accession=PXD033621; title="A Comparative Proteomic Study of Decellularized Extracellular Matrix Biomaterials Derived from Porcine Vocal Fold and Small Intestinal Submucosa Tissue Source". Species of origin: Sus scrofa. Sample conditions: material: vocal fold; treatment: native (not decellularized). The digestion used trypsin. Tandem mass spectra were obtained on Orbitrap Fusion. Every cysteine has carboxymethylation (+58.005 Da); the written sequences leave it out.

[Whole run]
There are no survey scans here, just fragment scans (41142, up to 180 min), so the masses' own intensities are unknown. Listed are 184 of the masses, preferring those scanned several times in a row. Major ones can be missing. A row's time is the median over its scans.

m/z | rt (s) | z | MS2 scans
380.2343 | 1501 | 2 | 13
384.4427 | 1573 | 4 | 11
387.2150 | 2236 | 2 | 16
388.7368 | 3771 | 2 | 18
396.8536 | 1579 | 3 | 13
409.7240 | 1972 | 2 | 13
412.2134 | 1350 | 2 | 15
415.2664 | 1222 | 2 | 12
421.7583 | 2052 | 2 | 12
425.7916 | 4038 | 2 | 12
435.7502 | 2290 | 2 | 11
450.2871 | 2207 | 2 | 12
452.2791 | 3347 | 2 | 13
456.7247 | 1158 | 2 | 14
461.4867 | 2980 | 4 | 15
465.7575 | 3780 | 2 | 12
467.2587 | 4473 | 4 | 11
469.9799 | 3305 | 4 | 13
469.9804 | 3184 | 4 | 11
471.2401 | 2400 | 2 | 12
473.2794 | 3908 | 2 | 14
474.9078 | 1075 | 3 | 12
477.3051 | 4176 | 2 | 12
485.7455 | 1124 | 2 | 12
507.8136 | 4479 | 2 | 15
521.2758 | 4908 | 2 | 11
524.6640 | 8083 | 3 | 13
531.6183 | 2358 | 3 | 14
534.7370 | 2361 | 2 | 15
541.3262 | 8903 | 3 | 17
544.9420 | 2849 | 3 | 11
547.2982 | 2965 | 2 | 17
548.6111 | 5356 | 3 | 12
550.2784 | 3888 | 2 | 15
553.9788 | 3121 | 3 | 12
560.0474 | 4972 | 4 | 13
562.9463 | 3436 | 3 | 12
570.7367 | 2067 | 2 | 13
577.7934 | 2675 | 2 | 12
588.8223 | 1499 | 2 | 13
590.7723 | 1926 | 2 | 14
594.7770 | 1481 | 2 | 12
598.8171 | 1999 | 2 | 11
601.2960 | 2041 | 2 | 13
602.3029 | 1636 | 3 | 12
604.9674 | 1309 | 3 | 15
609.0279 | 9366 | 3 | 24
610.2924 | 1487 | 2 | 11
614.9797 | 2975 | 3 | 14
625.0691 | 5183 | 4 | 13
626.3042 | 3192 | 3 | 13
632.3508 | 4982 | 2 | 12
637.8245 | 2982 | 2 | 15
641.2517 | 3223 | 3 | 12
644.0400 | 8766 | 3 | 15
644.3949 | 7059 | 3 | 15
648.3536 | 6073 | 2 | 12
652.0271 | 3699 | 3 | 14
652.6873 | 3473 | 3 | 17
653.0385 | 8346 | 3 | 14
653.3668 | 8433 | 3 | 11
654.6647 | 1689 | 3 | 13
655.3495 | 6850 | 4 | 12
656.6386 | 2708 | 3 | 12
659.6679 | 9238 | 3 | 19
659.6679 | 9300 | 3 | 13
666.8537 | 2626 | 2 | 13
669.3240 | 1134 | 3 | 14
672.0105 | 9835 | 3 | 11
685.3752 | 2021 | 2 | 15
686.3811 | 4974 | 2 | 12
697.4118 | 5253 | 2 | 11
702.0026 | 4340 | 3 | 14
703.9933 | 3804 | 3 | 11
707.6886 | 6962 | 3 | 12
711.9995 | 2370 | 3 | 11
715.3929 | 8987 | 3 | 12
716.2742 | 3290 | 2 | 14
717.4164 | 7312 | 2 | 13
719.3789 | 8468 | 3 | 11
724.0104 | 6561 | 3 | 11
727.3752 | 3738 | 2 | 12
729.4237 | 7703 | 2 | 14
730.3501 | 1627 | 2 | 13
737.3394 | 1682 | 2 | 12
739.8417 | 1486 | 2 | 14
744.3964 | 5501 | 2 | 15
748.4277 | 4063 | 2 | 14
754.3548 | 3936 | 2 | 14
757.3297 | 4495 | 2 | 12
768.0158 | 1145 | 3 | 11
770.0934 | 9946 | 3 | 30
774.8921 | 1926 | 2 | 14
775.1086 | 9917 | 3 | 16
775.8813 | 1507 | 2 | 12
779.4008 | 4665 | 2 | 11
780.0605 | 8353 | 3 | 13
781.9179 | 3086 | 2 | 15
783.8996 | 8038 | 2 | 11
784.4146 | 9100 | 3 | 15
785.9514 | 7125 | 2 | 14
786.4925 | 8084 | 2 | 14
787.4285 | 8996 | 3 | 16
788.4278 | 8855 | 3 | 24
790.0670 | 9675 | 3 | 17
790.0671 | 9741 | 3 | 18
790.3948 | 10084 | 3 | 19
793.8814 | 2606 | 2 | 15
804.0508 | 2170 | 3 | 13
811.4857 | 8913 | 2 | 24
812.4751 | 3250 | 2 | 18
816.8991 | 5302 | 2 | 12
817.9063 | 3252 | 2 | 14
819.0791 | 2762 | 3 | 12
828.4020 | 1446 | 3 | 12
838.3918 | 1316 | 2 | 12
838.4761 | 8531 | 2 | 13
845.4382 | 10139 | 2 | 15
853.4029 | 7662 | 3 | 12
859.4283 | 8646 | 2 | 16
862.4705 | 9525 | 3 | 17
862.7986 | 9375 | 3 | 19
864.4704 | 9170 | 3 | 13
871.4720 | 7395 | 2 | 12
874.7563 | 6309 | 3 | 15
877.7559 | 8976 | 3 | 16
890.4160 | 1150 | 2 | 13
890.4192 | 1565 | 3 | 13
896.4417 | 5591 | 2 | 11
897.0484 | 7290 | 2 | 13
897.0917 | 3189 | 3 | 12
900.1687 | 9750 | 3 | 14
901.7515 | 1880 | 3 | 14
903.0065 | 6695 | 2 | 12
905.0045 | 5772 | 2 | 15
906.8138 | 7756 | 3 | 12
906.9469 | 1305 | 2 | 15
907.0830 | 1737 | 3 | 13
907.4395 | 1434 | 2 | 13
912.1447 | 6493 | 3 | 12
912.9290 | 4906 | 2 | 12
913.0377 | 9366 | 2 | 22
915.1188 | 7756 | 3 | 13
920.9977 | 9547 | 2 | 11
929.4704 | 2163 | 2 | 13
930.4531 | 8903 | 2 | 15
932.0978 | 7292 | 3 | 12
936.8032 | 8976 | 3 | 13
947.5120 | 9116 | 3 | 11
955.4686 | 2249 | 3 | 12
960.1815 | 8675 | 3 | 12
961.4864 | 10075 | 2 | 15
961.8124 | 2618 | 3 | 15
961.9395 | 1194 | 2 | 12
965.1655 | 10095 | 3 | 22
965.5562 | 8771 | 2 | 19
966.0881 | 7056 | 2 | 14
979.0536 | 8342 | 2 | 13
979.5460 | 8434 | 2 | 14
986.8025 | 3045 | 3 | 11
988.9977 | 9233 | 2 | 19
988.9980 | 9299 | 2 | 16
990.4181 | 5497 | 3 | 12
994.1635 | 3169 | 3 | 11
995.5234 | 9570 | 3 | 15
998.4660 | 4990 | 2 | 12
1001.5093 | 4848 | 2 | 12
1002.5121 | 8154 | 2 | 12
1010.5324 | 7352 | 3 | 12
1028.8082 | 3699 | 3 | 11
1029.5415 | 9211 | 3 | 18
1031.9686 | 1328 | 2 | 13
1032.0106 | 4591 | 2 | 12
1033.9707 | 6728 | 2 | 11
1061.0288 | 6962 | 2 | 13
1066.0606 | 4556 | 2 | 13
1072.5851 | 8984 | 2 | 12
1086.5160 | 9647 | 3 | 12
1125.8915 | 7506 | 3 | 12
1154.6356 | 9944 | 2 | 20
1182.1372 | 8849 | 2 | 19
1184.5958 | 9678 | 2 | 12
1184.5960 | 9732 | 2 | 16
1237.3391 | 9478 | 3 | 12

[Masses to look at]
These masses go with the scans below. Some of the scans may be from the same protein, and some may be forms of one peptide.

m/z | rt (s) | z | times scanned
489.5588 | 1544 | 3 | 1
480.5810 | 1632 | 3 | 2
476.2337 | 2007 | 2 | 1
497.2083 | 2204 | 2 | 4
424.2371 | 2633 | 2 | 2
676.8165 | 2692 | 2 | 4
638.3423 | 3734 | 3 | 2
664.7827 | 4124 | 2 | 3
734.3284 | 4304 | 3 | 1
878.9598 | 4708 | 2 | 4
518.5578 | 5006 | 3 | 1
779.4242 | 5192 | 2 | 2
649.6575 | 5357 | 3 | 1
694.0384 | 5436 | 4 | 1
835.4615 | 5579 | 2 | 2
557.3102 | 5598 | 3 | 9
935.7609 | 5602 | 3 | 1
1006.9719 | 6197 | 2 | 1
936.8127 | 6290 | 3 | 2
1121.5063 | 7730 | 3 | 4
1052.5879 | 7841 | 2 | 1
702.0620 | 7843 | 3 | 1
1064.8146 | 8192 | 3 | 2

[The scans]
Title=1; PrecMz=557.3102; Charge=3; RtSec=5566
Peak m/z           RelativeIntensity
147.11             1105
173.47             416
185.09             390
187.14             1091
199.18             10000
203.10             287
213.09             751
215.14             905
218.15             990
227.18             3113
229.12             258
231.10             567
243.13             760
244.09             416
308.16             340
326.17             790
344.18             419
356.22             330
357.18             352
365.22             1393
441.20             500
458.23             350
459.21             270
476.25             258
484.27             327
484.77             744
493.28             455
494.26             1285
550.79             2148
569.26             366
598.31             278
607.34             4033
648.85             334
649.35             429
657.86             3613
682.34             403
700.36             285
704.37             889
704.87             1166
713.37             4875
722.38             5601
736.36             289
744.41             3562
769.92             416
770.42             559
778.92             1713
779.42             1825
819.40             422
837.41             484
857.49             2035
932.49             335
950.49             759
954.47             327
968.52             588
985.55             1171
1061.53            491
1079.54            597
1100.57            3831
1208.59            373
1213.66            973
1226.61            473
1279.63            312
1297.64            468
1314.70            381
Match: LLETIDQLHLEFAK [99%]
Ions assigned:
  147.11 y1
  187.14 int. TI-CO
  199.18 a2
  203.10 int. ET-CO
  213.09 int. ET-H2O
  215.14 int. TI
  218.15 y2
  227.18 b2
  229.12 int. ID
  231.10 int. ET
  243.13 int. LE
  244.09 int. DQ
  326.17 int. LET-H2O
  344.18 int. LET
  356.22 b3
  357.18 int. IDQ
  365.22 y3
  458.23 int. TIDQ
  476.25 y4-H2O
  484.27 y8-H2O 2+
  484.77 y8-NH3 2+
  493.28 y8 2+
  494.26 y4
  550.79 y9 2+
  648.85 y11-H2O 2+
  649.35 y11-H2O 2+ iso1
  657.86 y11 2+
  713.37 y12-H2O 2+
  722.38 y12 2+
  744.41 y6
  769.92 y13-H2O 2+
  770.42 y13-H2O 2+ iso1
  778.92 y13 2+
  779.42 y13 2+ iso1
  857.49 y7
  968.52 y8-NH3
  985.55 y8
  1100.57 y9
  1213.66 y10
  1314.70 y11

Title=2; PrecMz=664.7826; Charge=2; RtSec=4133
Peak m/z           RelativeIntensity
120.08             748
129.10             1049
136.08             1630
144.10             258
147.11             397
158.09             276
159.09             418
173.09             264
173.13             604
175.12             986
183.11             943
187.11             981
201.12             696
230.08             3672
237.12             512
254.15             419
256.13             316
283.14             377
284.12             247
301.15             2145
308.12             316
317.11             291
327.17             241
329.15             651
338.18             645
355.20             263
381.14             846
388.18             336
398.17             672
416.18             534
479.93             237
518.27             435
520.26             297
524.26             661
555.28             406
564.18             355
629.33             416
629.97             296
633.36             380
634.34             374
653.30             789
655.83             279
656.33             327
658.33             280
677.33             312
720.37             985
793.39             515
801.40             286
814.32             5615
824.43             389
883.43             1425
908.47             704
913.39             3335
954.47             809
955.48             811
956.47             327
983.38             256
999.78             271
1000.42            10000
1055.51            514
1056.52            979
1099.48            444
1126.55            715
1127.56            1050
Match: GGDVSVCEWYR [99%]
Ions assigned:
  136.08 Y immonium
  158.09 y1-NH3
  159.09 W immonium
  175.12 y1
  187.11 int. VS
  230.08 b3
  301.15 a4
  329.15 b4
  338.18 y2
  388.18 a5
  398.17 b5-H2O
  416.18 b5
  524.26 y3
  653.30 y4
  814.32 y5
  913.39 y6
  1000.42 y7
  1099.48 y8
Another precursor seems to contribute: VTATAYSLCALR [z=2] - b2 201.12, y4 520.26, y6 720.37, y7 883.43, y8 954.47, y10 1126.55

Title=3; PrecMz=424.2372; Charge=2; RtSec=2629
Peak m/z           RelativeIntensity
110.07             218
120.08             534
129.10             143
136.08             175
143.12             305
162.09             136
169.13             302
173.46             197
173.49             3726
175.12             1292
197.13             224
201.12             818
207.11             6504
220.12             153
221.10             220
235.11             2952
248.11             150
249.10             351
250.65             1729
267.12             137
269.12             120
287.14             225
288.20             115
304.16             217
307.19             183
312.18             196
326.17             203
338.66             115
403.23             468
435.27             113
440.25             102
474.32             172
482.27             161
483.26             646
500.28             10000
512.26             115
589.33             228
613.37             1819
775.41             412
Match: SFIPVER [80%]
Ions assigned:
  120.08 F immonium
  169.13 int. PV-CO
  175.12 y1
  197.13 int. PV
  207.11 a2
  235.11 b2
  250.65 y4 2+
  287.14 y2-NH3
  304.16 y2
  307.19 y5 2+
  326.17 int. PVE
  403.23 y3
  482.27 y4-H2O
  483.26 y4-NH3
  500.28 y4
  613.37 y5

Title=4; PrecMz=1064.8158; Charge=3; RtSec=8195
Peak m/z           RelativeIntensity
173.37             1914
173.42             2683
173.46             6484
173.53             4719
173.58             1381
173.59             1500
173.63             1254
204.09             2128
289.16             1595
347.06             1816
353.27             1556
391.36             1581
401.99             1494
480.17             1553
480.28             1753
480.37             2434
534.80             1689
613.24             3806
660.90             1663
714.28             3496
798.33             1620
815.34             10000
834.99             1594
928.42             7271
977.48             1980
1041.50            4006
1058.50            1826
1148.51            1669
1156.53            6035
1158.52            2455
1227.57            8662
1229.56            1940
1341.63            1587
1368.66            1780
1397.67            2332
Match: LFCHGPVSSATFLESCGIADLITTCYGGR [90%]
Ions assigned:
  289.16 y3
  613.24 y5
  714.28 y6
  815.34 y7
  928.42 y8
  1041.50 y9
  1156.53 y10
  1158.52 b11
  1227.57 y11
  1397.67 y13

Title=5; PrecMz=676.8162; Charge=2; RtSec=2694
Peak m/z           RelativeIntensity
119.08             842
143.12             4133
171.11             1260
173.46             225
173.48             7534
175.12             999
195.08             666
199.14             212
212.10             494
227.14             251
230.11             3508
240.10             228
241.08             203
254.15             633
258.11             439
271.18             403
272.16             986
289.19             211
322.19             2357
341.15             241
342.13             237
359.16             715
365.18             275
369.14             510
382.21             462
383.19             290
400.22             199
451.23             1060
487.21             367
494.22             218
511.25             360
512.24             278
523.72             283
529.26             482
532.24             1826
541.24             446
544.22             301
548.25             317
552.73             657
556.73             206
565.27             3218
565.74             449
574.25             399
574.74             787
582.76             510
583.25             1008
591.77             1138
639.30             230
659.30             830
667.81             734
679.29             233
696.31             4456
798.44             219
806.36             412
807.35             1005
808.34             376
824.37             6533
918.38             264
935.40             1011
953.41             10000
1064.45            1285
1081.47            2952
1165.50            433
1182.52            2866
Match: GITQEQMNEFR [99%]
Ions assigned:
  143.12 a2
  171.11 b2
  175.12 y1
  212.10 int. TQ-H2O
  230.11 int. TQ
  240.10 int. QE-H2O
  254.15 b3-H2O
  258.11 int. QE
  272.16 b3
  322.19 y2
  341.15 int. TQE-H2O
  359.16 int. TQE
  382.21 b4-H2O
  383.19 b4-NH3
  400.22 b4
  451.23 y3
  487.21 int. TQEQ
  511.25 b5-H2O
  512.24 b5-NH3
  529.26 b5
  532.24 y8-H2O 2+
  541.24 y8 2+
  548.25 y4-NH3
  565.27 y4
  582.76 y9-H2O 2+
  583.25 y9-NH3 2+
  591.77 y9 2+
  667.81 parent-H2O 2+
  679.29 y5-NH3
  696.31 y5
  806.36 y6-H2O
  807.35 y6-NH3
  824.37 y6
  935.40 y7-H2O
  953.41 y7
  1064.45 y8-NH3
  1081.47 y8
  1165.50 y9-NH3
  1182.52 y9

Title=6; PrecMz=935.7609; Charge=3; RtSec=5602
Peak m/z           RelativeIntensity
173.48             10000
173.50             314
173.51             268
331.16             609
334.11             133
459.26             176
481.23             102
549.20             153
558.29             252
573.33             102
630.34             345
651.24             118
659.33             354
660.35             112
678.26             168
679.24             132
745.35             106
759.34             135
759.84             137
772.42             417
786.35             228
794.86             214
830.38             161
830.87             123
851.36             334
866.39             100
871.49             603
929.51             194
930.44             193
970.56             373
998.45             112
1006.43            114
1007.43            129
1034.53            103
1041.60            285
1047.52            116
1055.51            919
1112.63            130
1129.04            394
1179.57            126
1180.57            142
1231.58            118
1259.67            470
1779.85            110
Match: ADM[+15.9949]NTFPNFTFEDPKFEAVEKPQS [90%]
Ions assigned:
  331.16 y3
  334.11 b3
  459.26 y4
  549.20 b5
  630.34 y11 2+
  678.26 b6-H2O
  679.24 b6-NH3
  1055.51 y18 2+
  1129.04 y19 2+
  1179.57 y20 2+
  1259.67 y11

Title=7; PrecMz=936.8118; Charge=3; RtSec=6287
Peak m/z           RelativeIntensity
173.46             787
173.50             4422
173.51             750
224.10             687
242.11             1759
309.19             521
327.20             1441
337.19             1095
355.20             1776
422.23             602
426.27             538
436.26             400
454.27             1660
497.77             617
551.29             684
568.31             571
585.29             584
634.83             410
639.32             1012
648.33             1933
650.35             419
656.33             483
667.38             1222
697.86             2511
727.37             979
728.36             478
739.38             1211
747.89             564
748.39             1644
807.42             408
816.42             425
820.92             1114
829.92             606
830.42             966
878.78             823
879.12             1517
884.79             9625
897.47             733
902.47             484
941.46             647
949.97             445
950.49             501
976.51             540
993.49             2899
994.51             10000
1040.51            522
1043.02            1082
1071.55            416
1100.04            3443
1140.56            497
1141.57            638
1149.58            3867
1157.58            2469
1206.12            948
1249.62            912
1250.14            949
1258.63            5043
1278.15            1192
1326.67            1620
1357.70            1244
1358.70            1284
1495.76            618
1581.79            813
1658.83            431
Match: GVPGSIVNVSSMVSHVTYPGLAAYSSTK [99%]
Ions assigned:
  224.10 int. PGS-H2O
  242.11 int. PGS
  327.20 int. IVN
  355.20 int. PGSI
  422.23 y4
  426.27 int. IVNV
  454.27 int. PGSIV
  497.77 y10 2+
  568.31 int. PGSIVN
  585.29 y5
  656.33 y6
  727.37 y7
  739.38 y14-NH3 2+
  747.89 y14 2+
  884.79 y26 3+
  897.47 y9
  941.46 y18-NH3 2+
  949.97 y18 2+
  976.51 y10-H2O
  993.49 y19 2+
  994.51 y10
  1043.02 y20 2+
  1100.04 y21 2+
  1140.56 y11-NH3
  1141.57 y11-NH3 iso1
  1149.58 y22 2+
  1157.58 y11
  1206.12 y23 2+
  1249.62 y24 2+
  1258.63 y12
  1278.15 y25 2+
  1326.67 y26 2+
  1357.70 y13
  1358.70 y13 iso1
  1581.79 y15

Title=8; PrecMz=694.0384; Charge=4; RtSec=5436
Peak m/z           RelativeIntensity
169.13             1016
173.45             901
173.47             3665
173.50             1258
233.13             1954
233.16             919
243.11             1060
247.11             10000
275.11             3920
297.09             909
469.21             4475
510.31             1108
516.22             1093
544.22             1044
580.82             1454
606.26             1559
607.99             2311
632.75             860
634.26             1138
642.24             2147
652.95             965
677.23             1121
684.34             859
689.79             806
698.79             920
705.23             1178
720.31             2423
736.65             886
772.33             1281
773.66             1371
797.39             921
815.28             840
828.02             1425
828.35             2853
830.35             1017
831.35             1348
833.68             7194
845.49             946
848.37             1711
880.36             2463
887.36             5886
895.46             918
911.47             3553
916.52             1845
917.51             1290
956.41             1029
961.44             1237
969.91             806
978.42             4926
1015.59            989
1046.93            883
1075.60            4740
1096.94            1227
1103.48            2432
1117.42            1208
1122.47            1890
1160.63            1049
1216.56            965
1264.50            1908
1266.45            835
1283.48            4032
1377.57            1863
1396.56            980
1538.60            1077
Match: ICYENHPVSEFICCLQNHPEHS [99%]
Ions assigned:
  243.11 y2
  247.11 a2
  275.11 b2
  469.21 y4
  544.22 int. YENH
  606.26 y5
  642.24 y10 2+
  689.79 parent-NH3 4+
  698.79 y11 2+
  720.31 y6
  772.33 y12 2+
  830.35 y7-H2O
  833.68 y20 3+
  848.37 y7
  880.36 y14 2+
  887.36 y21 3+
  961.44 y8
  969.91 y16-NH3 2+
  978.42 y16 2+
  1122.47 y9
  1266.45 y10-NH3
  1283.48 y10
  1377.57 b11
  1396.56 y11

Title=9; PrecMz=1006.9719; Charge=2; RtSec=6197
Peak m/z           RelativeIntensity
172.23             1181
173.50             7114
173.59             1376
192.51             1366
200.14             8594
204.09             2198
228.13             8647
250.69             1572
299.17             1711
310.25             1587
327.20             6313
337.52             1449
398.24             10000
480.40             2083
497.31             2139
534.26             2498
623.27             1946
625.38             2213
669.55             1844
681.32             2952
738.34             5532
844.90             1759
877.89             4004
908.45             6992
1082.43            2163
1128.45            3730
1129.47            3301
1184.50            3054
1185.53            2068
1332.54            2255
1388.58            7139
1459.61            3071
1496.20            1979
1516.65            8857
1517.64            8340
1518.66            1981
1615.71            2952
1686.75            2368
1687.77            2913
Match: NIVAVGAGFCDGLGFGDNTK [99%]
Ions assigned:
  200.14 a2
  228.13 b2
  299.17 int. AVGA
  327.20 b3
  398.24 b4
  497.31 b5
  534.26 y5
  681.32 y6
  738.34 y7
  908.45 y9
  1184.50 y11
  1388.58 y13
  1459.61 y14
  1516.65 y15
  1615.71 y16
  1686.75 y17

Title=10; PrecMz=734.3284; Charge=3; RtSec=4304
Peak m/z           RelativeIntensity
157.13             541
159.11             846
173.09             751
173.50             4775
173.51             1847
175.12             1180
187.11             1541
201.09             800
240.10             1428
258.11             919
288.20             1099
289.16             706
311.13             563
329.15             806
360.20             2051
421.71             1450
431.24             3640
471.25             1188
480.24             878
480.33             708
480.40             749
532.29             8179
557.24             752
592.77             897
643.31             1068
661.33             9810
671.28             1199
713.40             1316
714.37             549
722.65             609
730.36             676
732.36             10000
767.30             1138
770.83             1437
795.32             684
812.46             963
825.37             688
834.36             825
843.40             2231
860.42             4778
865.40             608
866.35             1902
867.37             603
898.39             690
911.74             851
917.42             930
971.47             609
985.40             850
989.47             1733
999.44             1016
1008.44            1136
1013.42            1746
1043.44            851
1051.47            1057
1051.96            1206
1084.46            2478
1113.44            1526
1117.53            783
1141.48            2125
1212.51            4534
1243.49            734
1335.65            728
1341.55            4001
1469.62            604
Match: VSCFYHAFAGAEQAETAANR [99%]
Ions assigned:
  159.11 a2
  173.09 int. TA
  175.12 y1
  187.11 b2
  201.09 int. AE
  240.10 int. EQ-H2O
  258.11 int. EQ
  289.16 y2
  311.13 int. AEQ-H2O
  329.15 int. AEQ
  360.20 y3
  421.71 y8-H2O 2+
  431.24 y4
  532.29 y5
  643.31 y6-H2O
  661.33 y6
  671.28 b12 2+
  732.36 y7
  770.83 b14 2+
  795.32 b6
  843.40 y8-NH3
  860.42 y8
  866.35 b7
  989.47 y9
  1013.42 b8
  1084.46 b9
  1117.53 y11
  1141.48 b10
  1212.51 b11
  1341.55 b12
  1469.62 b13

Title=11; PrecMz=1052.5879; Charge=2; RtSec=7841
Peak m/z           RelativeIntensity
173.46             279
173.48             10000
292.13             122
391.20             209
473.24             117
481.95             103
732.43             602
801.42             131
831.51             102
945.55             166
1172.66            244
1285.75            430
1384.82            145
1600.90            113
Match: VYQLDTVINLNVPFEVIK [90%]
Ions assigned:
  391.20 b3
  732.43 y6
  801.42 b7-H2O
  945.55 y8
  1172.66 y10
  1285.75 y11
  1384.82 y12
  1600.90 y14

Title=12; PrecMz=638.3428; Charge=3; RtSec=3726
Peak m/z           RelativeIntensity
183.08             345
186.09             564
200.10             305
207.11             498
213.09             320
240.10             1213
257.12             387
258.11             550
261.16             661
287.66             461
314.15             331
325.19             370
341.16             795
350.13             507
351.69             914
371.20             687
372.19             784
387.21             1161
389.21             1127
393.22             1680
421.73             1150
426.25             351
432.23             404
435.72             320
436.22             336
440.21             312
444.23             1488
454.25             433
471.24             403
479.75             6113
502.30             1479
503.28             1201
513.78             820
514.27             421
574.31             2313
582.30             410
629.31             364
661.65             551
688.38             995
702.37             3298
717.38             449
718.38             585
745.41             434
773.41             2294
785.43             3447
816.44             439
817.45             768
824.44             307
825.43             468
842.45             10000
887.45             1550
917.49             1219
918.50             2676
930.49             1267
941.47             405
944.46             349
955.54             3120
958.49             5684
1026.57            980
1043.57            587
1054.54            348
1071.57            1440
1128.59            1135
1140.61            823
Match: RQFAAQANAIGPWIQNK [99%]
Ions assigned:
  186.09 int. AN
  200.10 int. AQ
  257.12 int. ANA
  261.16 y2
  287.66 b5 2+
  314.15 int. QAN
  341.16 int. GPW
  351.69 b6 2+
  371.20 y3-H2O
  372.19 y3-NH3
  387.21 b7 2+
  389.21 y3
  393.22 y6 2+
  421.73 y7 2+
  432.23 b3
  435.72 b8-NH3 2+
  436.22 b8-NH3 2+ iso1
  444.23 b8 2+
  454.25 int. IGPW
  471.24 b9-NH3 2+
  479.75 b9 2+
  502.30 y4
  503.28 b4
  574.31 b5
  688.38 y5
  702.37 b6
  745.41 a7
  773.41 b7
  785.43 y6
  825.43 y7-NH3
  842.45 y7
  887.45 b8
  930.49 a9
  941.47 b9-NH3
  955.54 y8
  958.49 b9
  1026.57 y9
  1043.57 a10
  1054.54 b10-NH3
  1071.57 b10
  1128.59 b11
  1140.61 y10

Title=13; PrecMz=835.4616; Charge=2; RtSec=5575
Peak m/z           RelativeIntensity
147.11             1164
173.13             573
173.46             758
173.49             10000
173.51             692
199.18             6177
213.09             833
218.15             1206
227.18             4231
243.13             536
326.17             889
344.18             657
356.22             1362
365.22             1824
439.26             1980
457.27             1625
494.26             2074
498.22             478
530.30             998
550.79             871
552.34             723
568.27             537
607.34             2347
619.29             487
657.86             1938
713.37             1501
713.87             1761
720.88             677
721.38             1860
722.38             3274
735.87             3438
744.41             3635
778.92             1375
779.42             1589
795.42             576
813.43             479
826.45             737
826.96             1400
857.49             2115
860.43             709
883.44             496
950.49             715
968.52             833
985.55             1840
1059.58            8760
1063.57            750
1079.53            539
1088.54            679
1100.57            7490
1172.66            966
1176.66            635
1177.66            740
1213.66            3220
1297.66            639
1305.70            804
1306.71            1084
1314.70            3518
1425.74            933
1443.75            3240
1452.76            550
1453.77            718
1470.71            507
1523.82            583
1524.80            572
Same neutral mass as scan 1, at another charge and at about the same time. Recurring here: scan 1's y8, y9, y9 2+, y10, y11, y11 2+, y12 2+ and y13 2+.
Match: LLETIDQLHLEFAK [99%]
Ions assigned:
  147.11 y1
  199.18 a2
  218.15 y2
  227.18 b2
  243.13 int. LE
  326.17 int. LET-H2O
  344.18 int. LET
  356.22 b3
  365.22 y3
  439.26 b4-H2O
  457.27 b4
  494.26 y4
  550.79 y9 2+
  552.34 b5-H2O
  607.34 y5
  657.86 y11 2+
  713.37 y12-H2O 2+
  713.87 y12-H2O 2+ iso1
  722.38 y12 2+
  744.41 y6
  778.92 y13 2+
  779.42 y13 2+ iso1
  795.42 b7-H2O
  813.43 b7
  826.45 parent-H2O 2+
  826.96 parent-NH3 2+
  857.49 y7
  968.52 y8-NH3
  985.55 y8
  1063.57 b9
  1100.57 y9
  1176.66 b10
  1177.66 b10 iso1
  1213.66 y10
  1297.66 y11-NH3
  1305.70 b11
  1306.71 b11 iso1
  1314.70 y11
  1425.74 y12-H2O
  1443.75 y12
  1452.76 b12
  1453.77 b12 iso1
  1523.82 b13

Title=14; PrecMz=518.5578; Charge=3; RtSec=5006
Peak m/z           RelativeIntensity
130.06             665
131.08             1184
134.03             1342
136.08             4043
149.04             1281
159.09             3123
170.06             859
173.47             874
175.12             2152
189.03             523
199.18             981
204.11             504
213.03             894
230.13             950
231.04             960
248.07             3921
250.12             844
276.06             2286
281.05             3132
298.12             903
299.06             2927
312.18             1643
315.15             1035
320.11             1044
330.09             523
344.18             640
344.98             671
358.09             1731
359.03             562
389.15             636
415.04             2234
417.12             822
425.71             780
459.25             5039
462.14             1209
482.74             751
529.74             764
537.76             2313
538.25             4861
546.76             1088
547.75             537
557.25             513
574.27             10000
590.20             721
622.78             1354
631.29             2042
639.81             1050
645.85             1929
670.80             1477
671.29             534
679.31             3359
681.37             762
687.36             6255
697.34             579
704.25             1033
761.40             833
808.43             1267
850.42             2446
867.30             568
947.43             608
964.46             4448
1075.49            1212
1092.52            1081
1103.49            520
Match: NCWQNYLDFHR [99%]
Ions assigned:
  136.08 Y immonium
  159.09 W immonium
  175.12 y1
  230.13 y3 2+
  248.07 a2
  276.06 b2
  312.18 y2
  315.15 int. WQ
  344.18 y5 2+
  425.71 y6 2+
  459.25 y3
  462.14 b3
  482.74 y7 2+
  537.76 y8-H2O 2+
  538.25 y8-NH3 2+
  546.76 y8 2+
  557.25 y4-NH3
  574.27 y4
  590.20 b4
  631.29 y9-NH3 2+
  639.81 y9 2+
  687.36 y5
  704.25 b5
  850.42 y6
  867.30 b6
  947.43 y7-NH3
  964.46 y7
  1075.49 y8-NH3
  1092.52 y8

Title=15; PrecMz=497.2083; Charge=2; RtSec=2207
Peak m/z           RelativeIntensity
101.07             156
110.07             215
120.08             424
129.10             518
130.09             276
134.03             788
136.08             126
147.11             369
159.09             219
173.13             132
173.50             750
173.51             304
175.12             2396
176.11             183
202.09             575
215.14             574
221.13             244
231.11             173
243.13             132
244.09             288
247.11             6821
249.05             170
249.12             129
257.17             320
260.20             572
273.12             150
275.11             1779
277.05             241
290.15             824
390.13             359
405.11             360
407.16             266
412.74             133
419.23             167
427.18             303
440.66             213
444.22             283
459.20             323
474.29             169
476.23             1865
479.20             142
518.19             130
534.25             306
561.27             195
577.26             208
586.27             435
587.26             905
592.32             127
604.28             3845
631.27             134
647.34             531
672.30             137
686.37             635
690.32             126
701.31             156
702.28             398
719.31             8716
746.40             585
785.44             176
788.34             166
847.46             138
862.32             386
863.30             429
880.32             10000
Match: ICDQWDR [99%]
Ions assigned:
  101.07 Q immonium
  159.09 W immonium
  175.12 y1
  244.09 int. DQ
  247.11 a2
  249.05 int. CD-CO
  273.12 y2-NH3
  275.11 b2
  277.05 int. CD
  290.15 y2
  390.13 b3
  405.11 int. CDQ
  440.66 y6 2+
  459.20 y3-NH3
  476.23 y3
  518.19 b4
  586.27 y4-H2O
  587.26 y4-NH3
  604.28 y4
  702.28 y5-NH3
  719.31 y5
  862.32 y6-H2O
  863.30 y6-NH3
  880.32 y6

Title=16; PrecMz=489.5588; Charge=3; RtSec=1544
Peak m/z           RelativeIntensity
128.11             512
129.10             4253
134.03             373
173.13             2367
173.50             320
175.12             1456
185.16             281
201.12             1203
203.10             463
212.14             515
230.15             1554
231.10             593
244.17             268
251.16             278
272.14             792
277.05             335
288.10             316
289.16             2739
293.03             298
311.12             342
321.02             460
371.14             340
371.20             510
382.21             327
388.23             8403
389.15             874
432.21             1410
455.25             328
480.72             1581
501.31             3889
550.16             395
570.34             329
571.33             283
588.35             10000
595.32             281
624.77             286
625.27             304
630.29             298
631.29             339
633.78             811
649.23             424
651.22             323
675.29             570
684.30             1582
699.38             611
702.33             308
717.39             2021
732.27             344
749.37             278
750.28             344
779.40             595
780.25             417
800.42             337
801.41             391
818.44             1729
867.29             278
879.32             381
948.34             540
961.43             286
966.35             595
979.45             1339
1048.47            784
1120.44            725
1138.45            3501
Match: MSCTEIAGDLGVGR [55%]
Ions assigned:
  175.12 y1
  251.16 y5 2+
  371.20 y4-NH3
  388.23 y4
  501.31 y5
  948.34 b9-H2O
  966.35 b9

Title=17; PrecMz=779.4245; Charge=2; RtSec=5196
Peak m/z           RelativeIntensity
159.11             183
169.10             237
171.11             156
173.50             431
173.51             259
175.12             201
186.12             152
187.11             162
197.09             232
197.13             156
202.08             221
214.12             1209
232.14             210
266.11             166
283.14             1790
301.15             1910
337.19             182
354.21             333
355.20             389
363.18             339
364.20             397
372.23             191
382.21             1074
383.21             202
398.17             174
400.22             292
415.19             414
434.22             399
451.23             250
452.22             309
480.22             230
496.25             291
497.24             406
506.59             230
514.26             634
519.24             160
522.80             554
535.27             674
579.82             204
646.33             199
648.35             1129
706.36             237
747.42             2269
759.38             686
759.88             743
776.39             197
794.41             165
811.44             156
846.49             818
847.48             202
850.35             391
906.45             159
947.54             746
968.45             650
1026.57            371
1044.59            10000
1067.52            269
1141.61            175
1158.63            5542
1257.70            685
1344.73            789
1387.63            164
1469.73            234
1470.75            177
Match: VNSVNPTVVLTAMGR [99%]
Ions assigned:
  159.11 int. SV-CO
  169.10 int. SV-H2O
  175.12 y1
  186.12 a2
  187.11 int. SV
  197.09 b2-NH3
  202.08 int. NS
  214.12 b2
  232.14 y2
  283.14 b3-H2O
  301.15 b3
  363.18 y3
  372.23 a4
  382.21 b4-H2O
  400.22 b4
  415.19 int. NSVN
  434.22 y4
  496.25 b5-H2O
  497.24 b5-NH3
  514.26 b5
  522.80 y10 2+
  535.27 y5
  579.82 y11 2+
  648.35 y6
  747.42 y7
  811.44 b8
  846.49 y8
  947.54 y9
  1026.57 y10-H2O
  1044.59 y10
  1141.61 y11-NH3
  1158.63 y11
  1257.70 y12
  1344.73 y13

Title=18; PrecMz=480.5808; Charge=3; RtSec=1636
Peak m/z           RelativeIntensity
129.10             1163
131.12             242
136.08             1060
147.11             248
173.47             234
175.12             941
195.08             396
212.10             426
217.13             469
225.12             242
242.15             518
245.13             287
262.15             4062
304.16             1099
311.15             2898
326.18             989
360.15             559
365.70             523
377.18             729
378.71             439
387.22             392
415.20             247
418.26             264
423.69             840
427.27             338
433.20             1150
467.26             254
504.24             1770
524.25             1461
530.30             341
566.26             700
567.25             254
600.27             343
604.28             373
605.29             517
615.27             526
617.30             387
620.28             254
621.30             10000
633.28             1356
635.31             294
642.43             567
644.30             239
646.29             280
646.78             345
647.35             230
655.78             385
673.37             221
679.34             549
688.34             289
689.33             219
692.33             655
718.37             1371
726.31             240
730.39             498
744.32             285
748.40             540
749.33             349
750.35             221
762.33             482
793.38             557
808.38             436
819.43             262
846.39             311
Match: IKNYQTAPFDSR [99%]
Ions assigned:
  136.08 Y immonium
  175.12 y1
  245.13 y2-NH3
  262.15 y2
  311.15 y5 2+
  360.15 y3-NH3
  365.70 b6-H2O 2+
  377.18 y3
  524.25 y4
  604.28 y5-NH3
  621.30 y5
  647.35 b5
  692.33 y6
  730.39 b6-H2O
  748.40 b6
  793.38 y7
  819.43 b7

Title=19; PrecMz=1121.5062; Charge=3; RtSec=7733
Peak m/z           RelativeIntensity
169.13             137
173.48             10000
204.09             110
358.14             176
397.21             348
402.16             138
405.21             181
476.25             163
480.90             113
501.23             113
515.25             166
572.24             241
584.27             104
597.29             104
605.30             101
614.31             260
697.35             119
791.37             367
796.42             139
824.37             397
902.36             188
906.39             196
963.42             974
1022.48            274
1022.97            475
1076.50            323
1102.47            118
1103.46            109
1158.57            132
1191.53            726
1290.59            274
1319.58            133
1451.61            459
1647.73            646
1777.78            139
Match: TNADLVSLSQECPGIEPVCVDLGDWEATER [99%]
Ions assigned:
  358.14 int. PVC
  397.21 int. PGIE
  402.16 b4
  405.21 y3
  476.25 y4
  515.25 b5
  572.24 int. PVCVD
  597.29 b6-NH3
  614.31 b6
  791.37 y6
  796.42 b8-H2O
  824.37 y14 2+
  906.39 y7
  963.42 y8
  1022.48 y18 2+
  1022.97 y18 2+ iso1
  1076.50 y9
  1158.57 b11
  1191.53 y10
  1290.59 y11
  1319.58 b12
  1451.61 y12
  1647.73 y14

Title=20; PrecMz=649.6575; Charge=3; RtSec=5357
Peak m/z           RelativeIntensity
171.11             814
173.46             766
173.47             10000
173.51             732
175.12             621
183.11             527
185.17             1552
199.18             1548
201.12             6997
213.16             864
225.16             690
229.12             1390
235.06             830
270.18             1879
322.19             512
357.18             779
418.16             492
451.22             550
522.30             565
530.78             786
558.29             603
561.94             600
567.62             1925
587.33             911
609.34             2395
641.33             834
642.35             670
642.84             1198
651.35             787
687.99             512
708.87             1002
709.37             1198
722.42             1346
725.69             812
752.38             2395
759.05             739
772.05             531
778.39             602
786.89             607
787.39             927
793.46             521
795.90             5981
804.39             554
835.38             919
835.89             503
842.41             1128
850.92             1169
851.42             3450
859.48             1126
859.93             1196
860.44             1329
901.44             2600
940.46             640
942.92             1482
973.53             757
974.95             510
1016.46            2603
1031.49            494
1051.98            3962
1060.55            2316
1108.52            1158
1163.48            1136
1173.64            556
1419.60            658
Match: DLQSSDQLSNHISSLFR [99%]
Ions assigned:
  175.12 y1
  201.12 a2
  229.12 b2
  322.19 y2
  357.18 b3
  418.16 int. QSSD
  522.30 y4
  530.78 y9 2+
  587.33 y10 2+
  609.34 y5
  642.35 y11-H2O 2+
  642.84 y11-NH3 2+
  651.35 y11 2+
  708.87 y12 2+
  709.37 y12 2+ iso1
  722.42 y6
  752.38 y13 2+
  786.89 y14-H2O 2+
  787.39 y14-NH3 2+
  795.90 y14 2+
  804.39 b15-H2O 2+
  850.92 y15-H2O 2+
  851.42 y15-NH3 2+
  859.48 y7
  859.93 y15 2+
  973.53 y8
  1060.55 y9
  1173.64 y10

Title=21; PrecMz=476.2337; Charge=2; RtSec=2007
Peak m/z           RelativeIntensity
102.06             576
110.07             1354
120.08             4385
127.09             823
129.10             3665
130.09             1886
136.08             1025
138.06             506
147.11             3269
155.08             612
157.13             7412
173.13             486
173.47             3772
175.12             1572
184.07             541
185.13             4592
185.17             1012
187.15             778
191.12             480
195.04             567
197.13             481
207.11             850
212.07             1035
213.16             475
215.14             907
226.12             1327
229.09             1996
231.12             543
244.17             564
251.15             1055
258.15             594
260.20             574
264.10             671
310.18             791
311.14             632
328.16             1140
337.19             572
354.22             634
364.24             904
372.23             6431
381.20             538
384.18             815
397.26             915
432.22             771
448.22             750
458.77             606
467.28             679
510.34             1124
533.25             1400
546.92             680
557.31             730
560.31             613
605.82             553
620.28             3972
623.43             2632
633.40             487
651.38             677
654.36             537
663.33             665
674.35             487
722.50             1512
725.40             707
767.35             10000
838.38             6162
Match: IAFSCPQK [99%]
Ions assigned:
  120.08 F immonium
  129.10 y1-H2O
  130.09 y1-NH3
  147.11 y1
  157.13 a2
  185.13 b2
  226.12 int. PQ
  258.15 y2-NH3
  354.22 y3-H2O
  372.23 y3
  384.18 y6 2+
  533.25 y4
  620.28 y5
  767.35 y6
  838.38 y7

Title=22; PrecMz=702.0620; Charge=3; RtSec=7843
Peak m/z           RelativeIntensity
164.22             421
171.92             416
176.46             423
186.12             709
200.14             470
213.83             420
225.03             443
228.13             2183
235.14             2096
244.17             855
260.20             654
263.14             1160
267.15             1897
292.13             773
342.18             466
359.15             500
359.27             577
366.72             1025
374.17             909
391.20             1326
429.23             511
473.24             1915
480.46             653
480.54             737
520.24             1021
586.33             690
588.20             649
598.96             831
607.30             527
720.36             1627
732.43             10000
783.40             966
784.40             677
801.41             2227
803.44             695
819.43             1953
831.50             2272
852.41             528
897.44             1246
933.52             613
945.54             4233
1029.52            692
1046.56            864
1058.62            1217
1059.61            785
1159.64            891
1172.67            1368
The same neutral mass as scan 11, at another charge and at about the same time. The peaks in common include scan 11's b3, y6, y8 and y10.
Match: VYQLDTVINLNVPFEVIK [99%]
Ions assigned:
  200.14 int. IN-CO
  228.13 int. IN
  235.14 a2
  260.20 y2
  263.14 b2
  292.13 int. YQ
  342.18 int. NLN
  359.27 y3
  366.72 y6 2+
  374.17 b3-NH3
  391.20 b3
  473.24 int. VPFE
  520.24 int. YQLD
  586.33 int. PFEVI
  720.36 b6
  732.43 y6
  801.41 b7-H2O
  819.43 b7
  831.50 y7
  945.54 y8
  1029.52 b9-NH3
  1046.56 b9
  1058.62 y9
  1159.64 b10
  1172.67 y10

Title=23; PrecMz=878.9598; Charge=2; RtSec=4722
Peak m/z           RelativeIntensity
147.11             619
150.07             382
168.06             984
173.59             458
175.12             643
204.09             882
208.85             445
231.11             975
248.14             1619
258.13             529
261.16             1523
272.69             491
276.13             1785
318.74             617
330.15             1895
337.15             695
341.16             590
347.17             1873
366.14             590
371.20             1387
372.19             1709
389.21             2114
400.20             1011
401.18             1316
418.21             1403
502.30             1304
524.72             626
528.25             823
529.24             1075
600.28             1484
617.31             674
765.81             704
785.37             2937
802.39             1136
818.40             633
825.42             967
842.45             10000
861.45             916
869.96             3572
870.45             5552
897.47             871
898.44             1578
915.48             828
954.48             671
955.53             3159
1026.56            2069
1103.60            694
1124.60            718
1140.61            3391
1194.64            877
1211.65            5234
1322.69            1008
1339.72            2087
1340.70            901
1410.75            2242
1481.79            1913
Relative to scan 12, the neutral mass is about 156.10 Da lighter. Recurring here: that scan's y2, y3, y4, y7, y8, y9 and y10. Moved by the same mass: that scan's b3 to 276.13 (b2 here), b4 to 347.17 (b3 here), b5 to 418.21 (b4 here), b7 to 617.31 (b6 here), b9 to 802.39 (b8 here).
Match: QFAAQANAIGPWIQNK [99%]
Ions assigned:
  147.11 y1
  248.14 a2
  258.13 b2-H2O
  261.16 y2
  276.13 b2
  330.15 b3-NH3
  341.16 int. GPW
  347.17 b3
  371.20 y3-H2O
  372.19 y3-NH3
  389.21 y3
  400.20 b4-H2O
  401.18 b4-NH3
  418.21 b4
  502.30 y4
  528.25 b5-H2O
  529.24 b5-NH3
  600.28 b6-NH3
  617.31 b6
  802.39 b8
  825.42 y7-NH3
  842.45 y7
  869.96 parent-H2O 2+
  870.45 parent-NH3 2+
  898.44 b9-NH3
  954.48 b10-H2O
  955.53 y8
  1026.56 y9
  1140.61 y10
  1194.64 y11-NH3
  1211.65 y11
  1322.69 y12-NH3
  1339.72 y12
  1410.75 y13
  1481.79 y14

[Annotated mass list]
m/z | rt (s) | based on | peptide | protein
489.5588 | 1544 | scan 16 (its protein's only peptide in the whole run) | MSCTEIAGDLGVGR (uncertain) | Immunoglobulin domain-containing protein (A0A8D1VF64), if the peptide is right (rests on one peptide)
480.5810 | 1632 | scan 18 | IKNYQTAPFDSR | COX6B
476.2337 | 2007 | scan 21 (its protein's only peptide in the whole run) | IAFSCPQK | Glyoxalase domain-containing protein 4 (A0A480YQJ2) (rests on one peptide)
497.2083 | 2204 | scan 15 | ICDQWDR | ACTN2
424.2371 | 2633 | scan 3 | SFIPVER (uncertain) | -
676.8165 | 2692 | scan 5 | GITQEQMNEFR | ACTN2
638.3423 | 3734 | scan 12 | RQFAAQANAIGPWIQNK | ACTN2
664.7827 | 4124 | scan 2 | GGDVSVCEWYR | COX6B
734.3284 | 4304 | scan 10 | VSCFYHAFAGAEQAETAANR | ACTN2
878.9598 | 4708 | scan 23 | QFAAQANAIGPWIQNK | ACTN2
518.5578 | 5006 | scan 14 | NCWQNYLDFHR | COX6B
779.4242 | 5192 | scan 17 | VNSVNPTVVLTAMGR | CBR2
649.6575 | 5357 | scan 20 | DLQSSDQLSNHISSLFR | G6PD
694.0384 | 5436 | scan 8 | ICYENHPVSEFICCLQNHPEHS | Glycerol-3-phosphate dehydrogenase [NAD(+)] (A0A8D1GPN9)
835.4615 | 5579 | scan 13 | LLETIDQLHLEFAK | ACTN2
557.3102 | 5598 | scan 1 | LLETIDQLHLEFAK | ACTN2
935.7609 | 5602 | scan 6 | ADM[+15.9949]NTFPNFTFEDPKFEAVEKPQS | ATP5PF
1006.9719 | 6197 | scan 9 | NIVAVGAGFCDGLGFGDNTK | Glycerol-3-phosphate dehydrogenase [NAD(+)] (A0A8D1GPN9)
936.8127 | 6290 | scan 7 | GVPGSIVNVSSMVSHVTYPGLAAYSSTK | CBR2
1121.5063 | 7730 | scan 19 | TNADLVSLSQECPGIEPVCVDLGDWEATER | a variant or close relative of CBR2
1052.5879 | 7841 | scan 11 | VYQLDTVINLNVPFEVIK | AK3
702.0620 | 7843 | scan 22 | VYQLDTVINLNVPFEVIK | AK3
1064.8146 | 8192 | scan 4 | LFCHGPVSSATFLESCGIADLITTCYGGR | Glycerol-3-phosphate dehydrogenase [NAD(+)] (A0A8D1GPN9)

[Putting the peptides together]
- Scans 1, 5, 10, 12, 13, 15 and 23: 6 peptides of F-actin cross-linking protein (ACTN2, F1RHL9). These scans cover residues 249-268, 486-492, 510-523, 640-656 and 749-759 of its 894 residues.
- Scans 2, 14 and 18: 3 peptides of Cytochrome c oxidase subunit (COX6B, A1XQT1). These scans cover residues 9-20, 29-39 and 48-58 of its 86 residues.
- Scans 4, 8 and 9: 3 peptides of Glycerol-3-phosphate dehydrogenase [NAD(+)] (A0A8D1GPN9). These scans cover residues 205-224, 241-269 and 328-349 of its 349 residues.
- Scans 7, 17 and 19: 3 peptides of Carbonyl reductase [NADPH] 2 (CBR2, Q29529) or of its close relatives.